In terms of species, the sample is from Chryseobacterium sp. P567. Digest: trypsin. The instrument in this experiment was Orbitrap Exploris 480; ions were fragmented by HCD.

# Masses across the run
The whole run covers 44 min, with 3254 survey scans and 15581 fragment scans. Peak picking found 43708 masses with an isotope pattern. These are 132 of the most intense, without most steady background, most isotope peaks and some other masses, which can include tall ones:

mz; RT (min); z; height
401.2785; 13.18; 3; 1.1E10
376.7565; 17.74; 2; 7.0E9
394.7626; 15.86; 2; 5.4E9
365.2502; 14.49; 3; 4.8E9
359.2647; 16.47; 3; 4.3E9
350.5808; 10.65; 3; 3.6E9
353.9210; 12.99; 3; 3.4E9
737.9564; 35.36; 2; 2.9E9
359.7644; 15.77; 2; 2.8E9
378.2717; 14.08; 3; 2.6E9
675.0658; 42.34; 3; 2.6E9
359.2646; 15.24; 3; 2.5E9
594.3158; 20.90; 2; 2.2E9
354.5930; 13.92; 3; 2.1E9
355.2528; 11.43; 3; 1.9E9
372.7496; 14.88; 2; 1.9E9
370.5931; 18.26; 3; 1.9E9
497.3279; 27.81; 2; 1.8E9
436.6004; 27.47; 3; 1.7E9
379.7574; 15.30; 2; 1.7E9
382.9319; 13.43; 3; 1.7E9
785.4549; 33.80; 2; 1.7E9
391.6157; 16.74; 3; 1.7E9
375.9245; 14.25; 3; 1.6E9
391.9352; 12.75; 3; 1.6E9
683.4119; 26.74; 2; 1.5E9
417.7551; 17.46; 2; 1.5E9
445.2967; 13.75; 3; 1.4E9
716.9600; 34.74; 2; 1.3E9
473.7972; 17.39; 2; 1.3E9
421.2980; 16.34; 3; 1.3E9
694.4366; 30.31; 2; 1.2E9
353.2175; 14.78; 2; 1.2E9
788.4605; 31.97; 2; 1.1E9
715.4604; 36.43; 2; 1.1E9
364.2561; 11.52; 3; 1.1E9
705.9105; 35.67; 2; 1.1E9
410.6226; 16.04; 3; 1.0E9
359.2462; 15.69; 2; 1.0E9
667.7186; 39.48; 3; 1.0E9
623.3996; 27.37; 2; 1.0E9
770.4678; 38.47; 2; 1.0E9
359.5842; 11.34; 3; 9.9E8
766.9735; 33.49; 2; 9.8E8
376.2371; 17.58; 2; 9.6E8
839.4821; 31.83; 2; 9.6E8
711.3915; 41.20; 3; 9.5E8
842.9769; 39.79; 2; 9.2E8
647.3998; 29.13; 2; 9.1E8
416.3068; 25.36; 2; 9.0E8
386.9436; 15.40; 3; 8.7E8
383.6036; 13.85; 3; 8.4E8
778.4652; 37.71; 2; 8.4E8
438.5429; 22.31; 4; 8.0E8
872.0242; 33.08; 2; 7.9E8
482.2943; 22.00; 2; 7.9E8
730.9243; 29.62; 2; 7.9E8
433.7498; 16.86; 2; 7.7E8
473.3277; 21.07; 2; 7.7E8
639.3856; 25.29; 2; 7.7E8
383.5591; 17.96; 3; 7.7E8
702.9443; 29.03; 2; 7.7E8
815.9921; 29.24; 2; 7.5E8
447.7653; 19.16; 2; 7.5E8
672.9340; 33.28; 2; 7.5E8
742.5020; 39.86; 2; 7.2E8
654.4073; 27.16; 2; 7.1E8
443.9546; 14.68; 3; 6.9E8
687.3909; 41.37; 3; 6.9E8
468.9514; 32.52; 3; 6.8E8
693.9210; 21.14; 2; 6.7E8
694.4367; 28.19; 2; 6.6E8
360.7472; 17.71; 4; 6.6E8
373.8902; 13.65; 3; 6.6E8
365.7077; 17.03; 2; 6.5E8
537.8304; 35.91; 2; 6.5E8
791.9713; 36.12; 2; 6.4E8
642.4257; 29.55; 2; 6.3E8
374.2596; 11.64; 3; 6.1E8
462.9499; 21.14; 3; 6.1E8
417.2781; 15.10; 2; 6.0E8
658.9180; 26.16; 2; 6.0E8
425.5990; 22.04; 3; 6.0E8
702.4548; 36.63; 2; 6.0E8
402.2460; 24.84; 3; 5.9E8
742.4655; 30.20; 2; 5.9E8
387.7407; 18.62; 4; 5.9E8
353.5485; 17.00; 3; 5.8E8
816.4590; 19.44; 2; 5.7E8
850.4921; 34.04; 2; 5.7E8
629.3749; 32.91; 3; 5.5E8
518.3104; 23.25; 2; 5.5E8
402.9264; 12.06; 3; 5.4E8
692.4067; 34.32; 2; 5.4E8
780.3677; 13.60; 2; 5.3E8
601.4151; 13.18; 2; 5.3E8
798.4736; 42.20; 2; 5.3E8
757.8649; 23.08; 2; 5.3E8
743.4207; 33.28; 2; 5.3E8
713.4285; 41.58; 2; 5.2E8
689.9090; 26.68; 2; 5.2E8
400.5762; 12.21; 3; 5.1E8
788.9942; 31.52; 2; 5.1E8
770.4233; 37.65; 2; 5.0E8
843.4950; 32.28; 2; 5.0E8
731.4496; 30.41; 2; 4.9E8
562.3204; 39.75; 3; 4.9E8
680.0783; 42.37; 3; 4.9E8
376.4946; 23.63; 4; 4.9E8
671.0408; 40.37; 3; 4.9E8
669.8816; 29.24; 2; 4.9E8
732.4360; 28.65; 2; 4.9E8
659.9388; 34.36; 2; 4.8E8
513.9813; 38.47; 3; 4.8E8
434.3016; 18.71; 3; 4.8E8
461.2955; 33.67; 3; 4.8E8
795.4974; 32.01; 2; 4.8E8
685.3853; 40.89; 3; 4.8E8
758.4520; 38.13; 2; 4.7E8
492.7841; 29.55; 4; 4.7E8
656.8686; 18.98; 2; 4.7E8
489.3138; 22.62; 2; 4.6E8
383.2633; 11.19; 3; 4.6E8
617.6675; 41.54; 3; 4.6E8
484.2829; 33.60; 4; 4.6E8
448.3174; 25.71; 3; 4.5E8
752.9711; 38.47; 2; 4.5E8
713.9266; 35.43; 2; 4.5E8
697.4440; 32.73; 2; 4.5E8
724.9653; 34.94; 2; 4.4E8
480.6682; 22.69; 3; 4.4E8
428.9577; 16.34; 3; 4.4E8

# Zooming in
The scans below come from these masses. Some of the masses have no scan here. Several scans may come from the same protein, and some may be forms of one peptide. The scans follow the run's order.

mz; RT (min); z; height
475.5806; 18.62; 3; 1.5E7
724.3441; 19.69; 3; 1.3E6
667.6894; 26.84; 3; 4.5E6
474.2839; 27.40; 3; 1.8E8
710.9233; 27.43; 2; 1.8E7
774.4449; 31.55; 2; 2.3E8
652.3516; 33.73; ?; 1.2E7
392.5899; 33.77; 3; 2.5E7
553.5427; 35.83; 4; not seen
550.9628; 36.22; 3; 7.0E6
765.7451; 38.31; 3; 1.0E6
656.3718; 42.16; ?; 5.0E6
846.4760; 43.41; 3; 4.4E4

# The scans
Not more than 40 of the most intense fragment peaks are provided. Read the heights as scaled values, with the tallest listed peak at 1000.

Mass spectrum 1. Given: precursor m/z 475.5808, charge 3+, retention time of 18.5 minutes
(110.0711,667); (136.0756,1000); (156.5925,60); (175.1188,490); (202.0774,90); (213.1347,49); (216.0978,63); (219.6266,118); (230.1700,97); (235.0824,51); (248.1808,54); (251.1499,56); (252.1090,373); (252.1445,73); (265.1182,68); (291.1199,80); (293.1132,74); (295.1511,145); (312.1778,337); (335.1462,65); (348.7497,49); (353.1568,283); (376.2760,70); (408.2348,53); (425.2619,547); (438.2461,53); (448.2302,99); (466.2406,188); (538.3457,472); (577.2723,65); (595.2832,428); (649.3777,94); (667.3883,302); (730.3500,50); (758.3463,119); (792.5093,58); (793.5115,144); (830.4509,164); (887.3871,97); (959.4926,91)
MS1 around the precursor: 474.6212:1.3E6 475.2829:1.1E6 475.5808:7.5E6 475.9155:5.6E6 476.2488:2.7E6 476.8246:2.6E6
Fragment assignments: 175.1188 = y1 +R; 312.1778 = y2 +H; 156.5925 = y2(2+); 425.2619 = y3 +I; 213.1347 = y3(2+); 538.3457 = y4 +I; 667.3883 = y5 +E; 830.4509 = y6 +Y; 959.4926 = y7 +E; 252.1090 = b2 +HN; 353.1568 = b3 +T; 466.2406 = b4 +I; 595.2832 = b5 +E; 758.3463 = b6 +Y; 887.3871 = b7 +E; 295.1511 = y2-NH3; 408.2348 = y3-NH3; 649.3777 = y5-H2O; 235.0824 = b2-NH3; 335.1462 = b3-H2O; 448.2302 = b4-H2O; 577.2723 = b5-H2O; 438.2461 = a4; 730.3500 = a6; 216.0978 = NT internal; 251.1499 = IH internal; 265.1182 = EY-CO internal; 293.1132 = EY internal; 110.0711 = imm H; 136.0756 = imm Y
Interpretation: HNTIEYEIIHR
Estimated confidence: secure, 99%
Protein: Peptide chain release factor H (EU348_13450, A0A411DP38, Chryseobacterium indologenes)

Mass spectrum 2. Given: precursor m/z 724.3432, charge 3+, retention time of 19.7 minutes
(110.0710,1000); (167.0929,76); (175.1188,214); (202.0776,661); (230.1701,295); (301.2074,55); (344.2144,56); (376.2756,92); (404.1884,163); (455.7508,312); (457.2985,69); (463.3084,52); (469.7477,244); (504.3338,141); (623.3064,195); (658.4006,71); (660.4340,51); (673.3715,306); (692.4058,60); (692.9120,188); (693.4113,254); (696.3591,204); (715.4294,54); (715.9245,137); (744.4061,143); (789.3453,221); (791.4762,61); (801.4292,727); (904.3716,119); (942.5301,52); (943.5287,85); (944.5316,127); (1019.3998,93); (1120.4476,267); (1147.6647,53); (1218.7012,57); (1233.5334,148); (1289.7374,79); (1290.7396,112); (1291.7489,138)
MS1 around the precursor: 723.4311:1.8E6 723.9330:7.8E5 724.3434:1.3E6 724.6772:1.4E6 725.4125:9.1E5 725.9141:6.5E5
Fragment assignments: 175.1188 = y1 +R; 404.1884 = y3 +ND; 789.3453 = y7; 904.3716 = y8 +D; 1019.3998 = y9 +D; 1120.4476 = y10 +T; 1233.5334 = y11 +L; 344.2144 = b1 +[TMT6plex]-N; 457.2985 = b2 +I; 673.3715 = b4 +TD; 744.4061 = b5 +A; 801.4292 = b6 +G; 469.7477 = b7(2+) +H; 110.0710 = imm H; 230.1701 = whole tag
Interpretation: [TMT6plex]-NITDAGHLTDDGDVNNDR
Estimated confidence: favoured, 75%
Not ruled out: [TMT6plex]-NITDAGHLTDDGNVDNDR (outside chance, 10%)
More than one peptide fits the precursor and some of the fragments.

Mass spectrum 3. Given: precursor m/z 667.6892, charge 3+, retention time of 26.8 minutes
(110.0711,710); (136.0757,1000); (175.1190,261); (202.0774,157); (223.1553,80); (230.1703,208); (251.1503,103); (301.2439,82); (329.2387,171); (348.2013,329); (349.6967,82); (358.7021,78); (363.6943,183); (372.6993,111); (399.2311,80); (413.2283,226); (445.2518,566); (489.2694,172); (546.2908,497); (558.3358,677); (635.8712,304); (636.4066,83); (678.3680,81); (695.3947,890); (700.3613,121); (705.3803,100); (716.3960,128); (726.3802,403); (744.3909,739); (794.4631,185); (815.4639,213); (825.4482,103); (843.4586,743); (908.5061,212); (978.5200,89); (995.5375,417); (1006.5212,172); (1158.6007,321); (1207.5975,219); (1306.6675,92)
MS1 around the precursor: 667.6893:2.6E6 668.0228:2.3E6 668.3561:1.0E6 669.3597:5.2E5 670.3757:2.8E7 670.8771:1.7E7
Fragment assignments: 175.1190 = y1 +R; 445.2518 = y4 +GNV; 558.3358 = y5 +L; 695.3947 = y6 +H; 348.2013 = y6(2+); 794.4631 = y7 +V; 908.5061 = y8 +N; 995.5375 = y9 +S; 1158.6007 = y10 +Y; 329.2387 = b1 +[TMT6plex]-V; 489.2694 = b2 +C[Carbamidomethyl]; 546.2908 = b3 +G; 744.3909 = b5 +PT; 843.4586 = b6 +V; 1006.5212 = b7 +Y; 1207.5975 = b9 +SN; 1306.6675 = b10 +V; 678.3680 = y6-NH3; 978.5200 = y9-NH3; 726.3802 = b5-H2O; 825.4482 = b6-H2O; 301.2439 = a1; 716.3960 = a5; 815.4639 = a6; 223.1553 = HL-CO internal; 251.1503 = HL internal; 110.0711 = imm H; 136.0757 = imm Y; 230.1703 = whole tag
Interpretation: [TMT6plex]-VC[Carbamidomethyl]GPTVYSNVHLGNVR
Estimated confidence: secure, 99%
Protein: Cysteine--tRNA ligase (cysS, A0A411DND7, Chryseobacterium indologenes)

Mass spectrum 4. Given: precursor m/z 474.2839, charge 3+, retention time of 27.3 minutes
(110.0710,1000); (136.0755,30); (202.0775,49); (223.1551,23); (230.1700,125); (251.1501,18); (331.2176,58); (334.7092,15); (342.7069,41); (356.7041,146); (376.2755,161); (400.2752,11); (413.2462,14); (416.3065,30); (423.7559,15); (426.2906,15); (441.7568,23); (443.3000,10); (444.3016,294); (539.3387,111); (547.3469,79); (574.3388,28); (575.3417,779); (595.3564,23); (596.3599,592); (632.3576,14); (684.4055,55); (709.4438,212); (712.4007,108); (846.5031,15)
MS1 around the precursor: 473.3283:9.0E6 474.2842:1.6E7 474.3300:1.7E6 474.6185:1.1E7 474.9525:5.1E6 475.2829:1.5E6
Fragment assignments: 376.2755 = y1 +K[TMT6plex]; 539.3387 = y2 +Y; 596.3599 = y3 +G; 709.4438 = y4 +L; 846.5031 = y5 +H; 423.7559 = y5(2+); 331.2176 = b1 +[TMT6plex]-T; 444.3016 = b2 +L; 575.3417 = b3 +M; 712.4007 = b4 +H; 356.7041 = b4(2+); 413.2462 = b5(2+) +L; 441.7568 = b6(2+) +G; 426.2906 = b2-H2O; 416.3065 = a2; 547.3469 = a3; 684.4055 = a4; 223.1551 = HL-CO internal; 251.1501 = HL internal; 110.0710 = imm H; 136.0755 = imm Y; 230.1700 = whole tag
Interpretation: [TMT6plex]-TLMHLGYK[TMT6plex]
Estimated confidence: secure, 99%
Protein: Cysteine--tRNA ligase (cysS, A0A411DND7, Chryseobacterium indologenes)

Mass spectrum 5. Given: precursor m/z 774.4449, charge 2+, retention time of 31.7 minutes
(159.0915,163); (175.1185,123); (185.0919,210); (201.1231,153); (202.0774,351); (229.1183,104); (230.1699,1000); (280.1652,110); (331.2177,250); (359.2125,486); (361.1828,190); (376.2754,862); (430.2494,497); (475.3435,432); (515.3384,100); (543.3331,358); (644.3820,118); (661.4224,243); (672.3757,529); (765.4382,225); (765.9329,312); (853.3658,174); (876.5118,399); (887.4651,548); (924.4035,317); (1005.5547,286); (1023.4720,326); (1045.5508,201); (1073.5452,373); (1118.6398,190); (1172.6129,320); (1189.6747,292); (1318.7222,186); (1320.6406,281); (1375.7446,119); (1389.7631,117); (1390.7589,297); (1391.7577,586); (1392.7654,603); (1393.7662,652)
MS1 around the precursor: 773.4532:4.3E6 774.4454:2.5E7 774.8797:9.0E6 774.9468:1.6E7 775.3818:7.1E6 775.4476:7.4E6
Fragment assignments: 376.2754 = y1 +K[TMT6plex]; 475.3435 = y2 +V; 661.4224 = y3 +W; 876.5118 = y5 +TN; 1005.5547 = y6 +E; 1118.6398 = y7 +L; 1189.6747 = y8 +A; 359.2125 = b1 +[TMT6plex]-E; 430.2494 = b2 +A; 543.3331 = b3 +L; 672.3757 = b4 +E; 887.4651 = b6 +TN; 1073.5452 = b7 +W; 1172.6129 = b8 +V; 331.2177 = a1; 515.3384 = a3; 644.3820 = a4; 1045.5508 = a7; 765.4382 = prec-H2O(2+); 765.9329 = prec-NH3(2+); 159.0915 = imm W; 230.1699 = whole tag
Interpretation: [TMT6plex]-EALETNWVK[TMT6plex]
Estimated confidence: secure, 99%
Protein: Thiazole synthase (thiG, A0ABM8K790, Chryseobacterium gambrini)

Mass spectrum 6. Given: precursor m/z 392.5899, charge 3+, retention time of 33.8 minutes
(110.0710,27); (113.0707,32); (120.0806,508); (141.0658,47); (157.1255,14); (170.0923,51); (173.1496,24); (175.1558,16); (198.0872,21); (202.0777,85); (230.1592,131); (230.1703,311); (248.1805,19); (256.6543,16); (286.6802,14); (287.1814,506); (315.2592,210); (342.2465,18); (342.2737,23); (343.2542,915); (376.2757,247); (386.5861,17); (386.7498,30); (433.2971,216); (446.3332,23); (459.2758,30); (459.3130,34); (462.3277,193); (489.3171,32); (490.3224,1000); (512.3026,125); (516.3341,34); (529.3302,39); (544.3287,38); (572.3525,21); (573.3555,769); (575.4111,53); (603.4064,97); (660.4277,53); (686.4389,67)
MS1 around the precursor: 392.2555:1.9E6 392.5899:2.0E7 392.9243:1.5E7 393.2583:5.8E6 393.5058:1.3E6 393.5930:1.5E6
Fragment assignments: 376.2757 = y1 +K[TMT6plex]; 433.2971 = y2 +G; 516.3341 = y3 +T[Dehydrated]; 573.3555 = y4 +G; 287.1814 = y4(2+); 686.4389 = y5 +L; 343.2542 = b1 +[TMT6plex]-L; 490.3224 = b2 +F; 603.4064 = b3 +L; 660.4277 = b4 +G; 315.2592 = a1; 462.3277 = a2; 575.4111 = a3; 386.5861 = prec-H2O(3+); 113.0707 = GT[Dehydrated]-CO internal; 141.0658 = GT[Dehydrated] internal; 198.0872 = GT[Dehydrated]G internal; 120.0806 = imm F; 230.1703 = whole tag
Interpretation: [TMT6plex]-LFLGT[Dehydrated]GK[TMT6plex]
Estimated confidence: probable, 90%
Protein: Thiazole synthase (thiG, A0ABM8K790, Chryseobacterium gambrini)

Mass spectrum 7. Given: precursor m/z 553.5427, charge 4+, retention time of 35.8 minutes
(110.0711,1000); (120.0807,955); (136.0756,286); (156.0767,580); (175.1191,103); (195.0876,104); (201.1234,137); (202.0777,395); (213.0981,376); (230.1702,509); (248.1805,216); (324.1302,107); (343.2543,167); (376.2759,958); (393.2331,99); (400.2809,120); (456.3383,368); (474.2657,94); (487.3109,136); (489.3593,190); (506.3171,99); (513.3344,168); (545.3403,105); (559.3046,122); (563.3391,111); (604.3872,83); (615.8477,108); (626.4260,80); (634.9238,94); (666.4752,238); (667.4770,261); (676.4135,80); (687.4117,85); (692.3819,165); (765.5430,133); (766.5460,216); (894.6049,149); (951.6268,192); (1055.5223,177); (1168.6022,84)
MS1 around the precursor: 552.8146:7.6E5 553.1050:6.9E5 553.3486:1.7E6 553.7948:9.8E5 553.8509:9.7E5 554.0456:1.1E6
Fragment assignments: 376.2759 = y1 +K[TMT6plex]; 489.3593 = y2 +L; 604.3872 = y3 +D; 393.2331 = b1 +[TMT6plex]-Y; 506.3171 = b2 +L; 563.3391 = b3 +G; 692.3819 = b4 +E; 1055.5223 = b7 +TFD; 1168.6022 = b8 +I; 195.0876 = HG internal; 110.0711 = imm H; 120.0807 = imm F; 136.0756 = imm Y; 230.1702 = whole tag
Interpretation: [TMT6plex]-YLGETFDIHGGGMDLK[TMT6plex]
Estimated confidence: secure, 99%
Protein: Cysteine--tRNA ligase (cysS, A0A411DND7, Chryseobacterium indologenes)

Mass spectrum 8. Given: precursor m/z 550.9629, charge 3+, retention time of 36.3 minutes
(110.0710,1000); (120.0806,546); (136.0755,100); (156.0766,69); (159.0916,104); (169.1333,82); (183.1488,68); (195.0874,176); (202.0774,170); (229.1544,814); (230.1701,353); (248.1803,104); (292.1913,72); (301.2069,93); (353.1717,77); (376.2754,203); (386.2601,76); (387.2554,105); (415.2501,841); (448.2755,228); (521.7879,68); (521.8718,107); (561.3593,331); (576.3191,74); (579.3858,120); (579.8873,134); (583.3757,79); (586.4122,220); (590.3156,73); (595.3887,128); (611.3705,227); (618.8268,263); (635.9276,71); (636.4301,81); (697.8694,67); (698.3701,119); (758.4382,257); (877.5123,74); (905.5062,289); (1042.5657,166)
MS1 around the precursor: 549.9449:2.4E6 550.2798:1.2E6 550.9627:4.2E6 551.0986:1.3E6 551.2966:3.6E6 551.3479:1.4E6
Fragment assignments: 229.1544 = y2 +PL; 415.2501 = b2 +[TMT6plex]-GQ; 611.3705 = b4 +PV; 758.4382 = b5 +F; 905.5062 = b6 +F; 1042.5657 = b7 +H; 521.7879 = b7(2+); 590.3156 = b8(2+) +H; 618.8268 = b9(2+) +G; 387.2554 = a2; 583.3757 = a4; 877.5123 = a6; 195.0874 = HG internal; 110.0710 = imm H; 120.0806 = imm F; 159.0916 = imm W; 230.1701 = whole tag
Interpretation: [TMT6plex]-GQPVFFHHGWPL
Estimated confidence: secure, 99%
Protein: Alpha/beta hydrolase (EU348_11035, A0A411DMU1, Chryseobacterium indologenes)

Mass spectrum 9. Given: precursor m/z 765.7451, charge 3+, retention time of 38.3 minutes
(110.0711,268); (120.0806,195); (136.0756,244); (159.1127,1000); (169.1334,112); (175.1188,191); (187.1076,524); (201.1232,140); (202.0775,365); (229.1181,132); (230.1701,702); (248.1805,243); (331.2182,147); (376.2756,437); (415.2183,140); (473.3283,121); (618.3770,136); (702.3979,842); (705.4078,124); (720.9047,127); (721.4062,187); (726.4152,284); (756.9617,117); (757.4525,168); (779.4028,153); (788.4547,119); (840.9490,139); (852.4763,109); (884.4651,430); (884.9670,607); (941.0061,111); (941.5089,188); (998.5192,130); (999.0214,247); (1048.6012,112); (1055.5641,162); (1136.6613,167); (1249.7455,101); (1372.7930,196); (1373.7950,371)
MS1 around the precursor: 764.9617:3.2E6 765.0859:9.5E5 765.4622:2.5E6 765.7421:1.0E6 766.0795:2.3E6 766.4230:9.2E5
Fragment assignments: 175.1188 = y1 +R; 1136.6613 = y8; 1249.7455 = y9 +I; 726.4152 = y11(2+) +AM; 840.9490 = y13(2+) +ND; 884.4651 = y14(2+) +S; 941.0061 = y15(2+) +I; 998.5192 = y16(2+) +D; 187.1076 = b2 +SV; 415.2183 = b4 +LD; 1048.6012 = y7-NH3; 159.1127 = a2; 120.0806 = imm F; 230.1701 = whole tag; 884.9670 = y14(2+) iso1; 941.5089 = y15(2+) iso1; 999.0214 = y16(2+) iso1
Interpretation: SVLDISNDAMIASEK[TMT6plex]GFIR
Estimated confidence: secure, 99%
Protein: Cysteine--tRNA ligase (cysS, A0A411DND7, Chryseobacterium indologenes)

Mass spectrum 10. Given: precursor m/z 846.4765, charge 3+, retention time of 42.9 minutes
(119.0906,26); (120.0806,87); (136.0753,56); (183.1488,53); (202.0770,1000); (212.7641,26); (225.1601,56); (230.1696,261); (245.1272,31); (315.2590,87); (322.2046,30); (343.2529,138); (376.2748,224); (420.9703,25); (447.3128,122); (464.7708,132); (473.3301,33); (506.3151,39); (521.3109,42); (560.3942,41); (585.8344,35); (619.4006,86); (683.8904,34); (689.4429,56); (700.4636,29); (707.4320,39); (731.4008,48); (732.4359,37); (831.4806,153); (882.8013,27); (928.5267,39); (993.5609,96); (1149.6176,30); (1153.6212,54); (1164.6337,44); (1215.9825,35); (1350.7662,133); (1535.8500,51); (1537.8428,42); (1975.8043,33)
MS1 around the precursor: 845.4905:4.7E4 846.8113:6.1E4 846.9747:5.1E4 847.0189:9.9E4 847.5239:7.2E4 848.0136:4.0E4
Fragment assignments: 376.2748 = y1 +K[TMT6plex]; 447.3128 = y2 +A; 560.3942 = y3 +L; 689.4429 = y4 +E; 1153.6212 = y8; 506.3151 = b2 +[TMT6plex]-YL; 619.4006 = b3 +L; 831.4806 = b5 +PD; 928.5267 = b6 +P; 136.0753 = imm Y; 230.1696 = whole tag
Interpretation: [TMT6plex]-YLLPDPIETLYATEELAK[TMT6plex]
Estimated confidence: secure, 98%
Protein: Thiazole synthase (thiG, A0ABM8K790, Chryseobacterium gambrini)

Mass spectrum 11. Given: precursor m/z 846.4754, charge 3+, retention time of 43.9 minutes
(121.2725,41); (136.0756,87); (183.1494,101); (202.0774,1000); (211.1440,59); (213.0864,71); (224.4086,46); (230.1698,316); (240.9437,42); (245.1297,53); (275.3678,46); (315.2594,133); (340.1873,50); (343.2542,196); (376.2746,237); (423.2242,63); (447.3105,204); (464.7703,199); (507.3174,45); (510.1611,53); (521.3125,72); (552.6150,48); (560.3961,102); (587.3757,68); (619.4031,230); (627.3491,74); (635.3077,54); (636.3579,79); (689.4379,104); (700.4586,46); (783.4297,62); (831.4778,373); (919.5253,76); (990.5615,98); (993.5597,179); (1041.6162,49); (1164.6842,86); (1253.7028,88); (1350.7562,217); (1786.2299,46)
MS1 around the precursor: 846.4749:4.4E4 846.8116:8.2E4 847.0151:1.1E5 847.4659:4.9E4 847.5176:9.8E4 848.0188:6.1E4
The same precursor as scan 10. The peaks in common include scan 10's b3, b5, y1, y2, y3 and y4.
Fragment assignments: 376.2746 = y1 +K[TMT6plex]; 447.3105 = y2 +A; 560.3961 = y3 +L; 689.4379 = y4 +E; 919.5253 = y6 +TE; 990.5615 = y7 +A; 619.4031 = b3 +[TMT6plex]-YLL; 831.4778 = b5 +PD; 1041.6162 = b7 +PI; 1253.7028 = b9-H2O; 340.1873 = PIE internal; 423.2242 = LPDP internal; 136.0756 = imm Y; 230.1698 = whole tag
Interpretation: [TMT6plex]-YLLPDPIETLYATEELAK[TMT6plex]
Estimated confidence: secure, 98%
Protein: Thiazole synthase (thiG, A0ABM8K790, Chryseobacterium gambrini)

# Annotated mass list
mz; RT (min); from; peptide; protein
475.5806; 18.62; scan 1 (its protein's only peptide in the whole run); HNTIEYEIIHR; Peptide chain release factor H (A0A411DP38) (rests on one peptide)
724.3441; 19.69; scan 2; [TMT6plex]-NITDAGHLTDDGDVNNDR (uncertain); -
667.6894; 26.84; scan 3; [TMT6plex]-VC[Carbamidomethyl]GPTVYSNVHLGNVR; cysS
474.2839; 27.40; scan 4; [TMT6plex]-TLMHLGYK[TMT6plex]; cysS
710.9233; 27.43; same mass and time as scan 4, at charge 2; [TMT6plex]-TLMHLGYK[TMT6plex]; cysS
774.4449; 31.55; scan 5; [TMT6plex]-EALETNWVK[TMT6plex]; thiG
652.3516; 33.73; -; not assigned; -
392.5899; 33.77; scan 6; [TMT6plex]-LFLGT[Dehydrated]GK[TMT6plex]; thiG
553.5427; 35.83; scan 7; [TMT6plex]-YLGETFDIHGGGMDLK[TMT6plex]; cysS
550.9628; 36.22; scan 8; [TMT6plex]-GQPVFFHHGWPL; Alpha/beta hydrolase (A0A411DMU1)
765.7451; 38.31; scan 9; SVLDISNDAMIASEK[TMT6plex]GFIR; cysS
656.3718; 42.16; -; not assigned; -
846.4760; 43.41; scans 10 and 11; [TMT6plex]-YLLPDPIETLYATEELAK[TMT6plex]; thiG

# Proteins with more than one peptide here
- Scans 3, 4, 7 and 9: 4 peptides of Cysteine--tRNA ligase (cysS, A0A411DND7, Chryseobacterium indologenes). These scans cover residues 28-43, 54-61, 232-247 and 324-342 of its 488 residues.
- Scans 5, 6, 10 and 11: 3 peptides of Thiazole synthase (thiG, A0ABM8K790, Chryseobacterium gambrini). These scans cover residues 17-23, 91-99 and 108-125 of its 258 residues.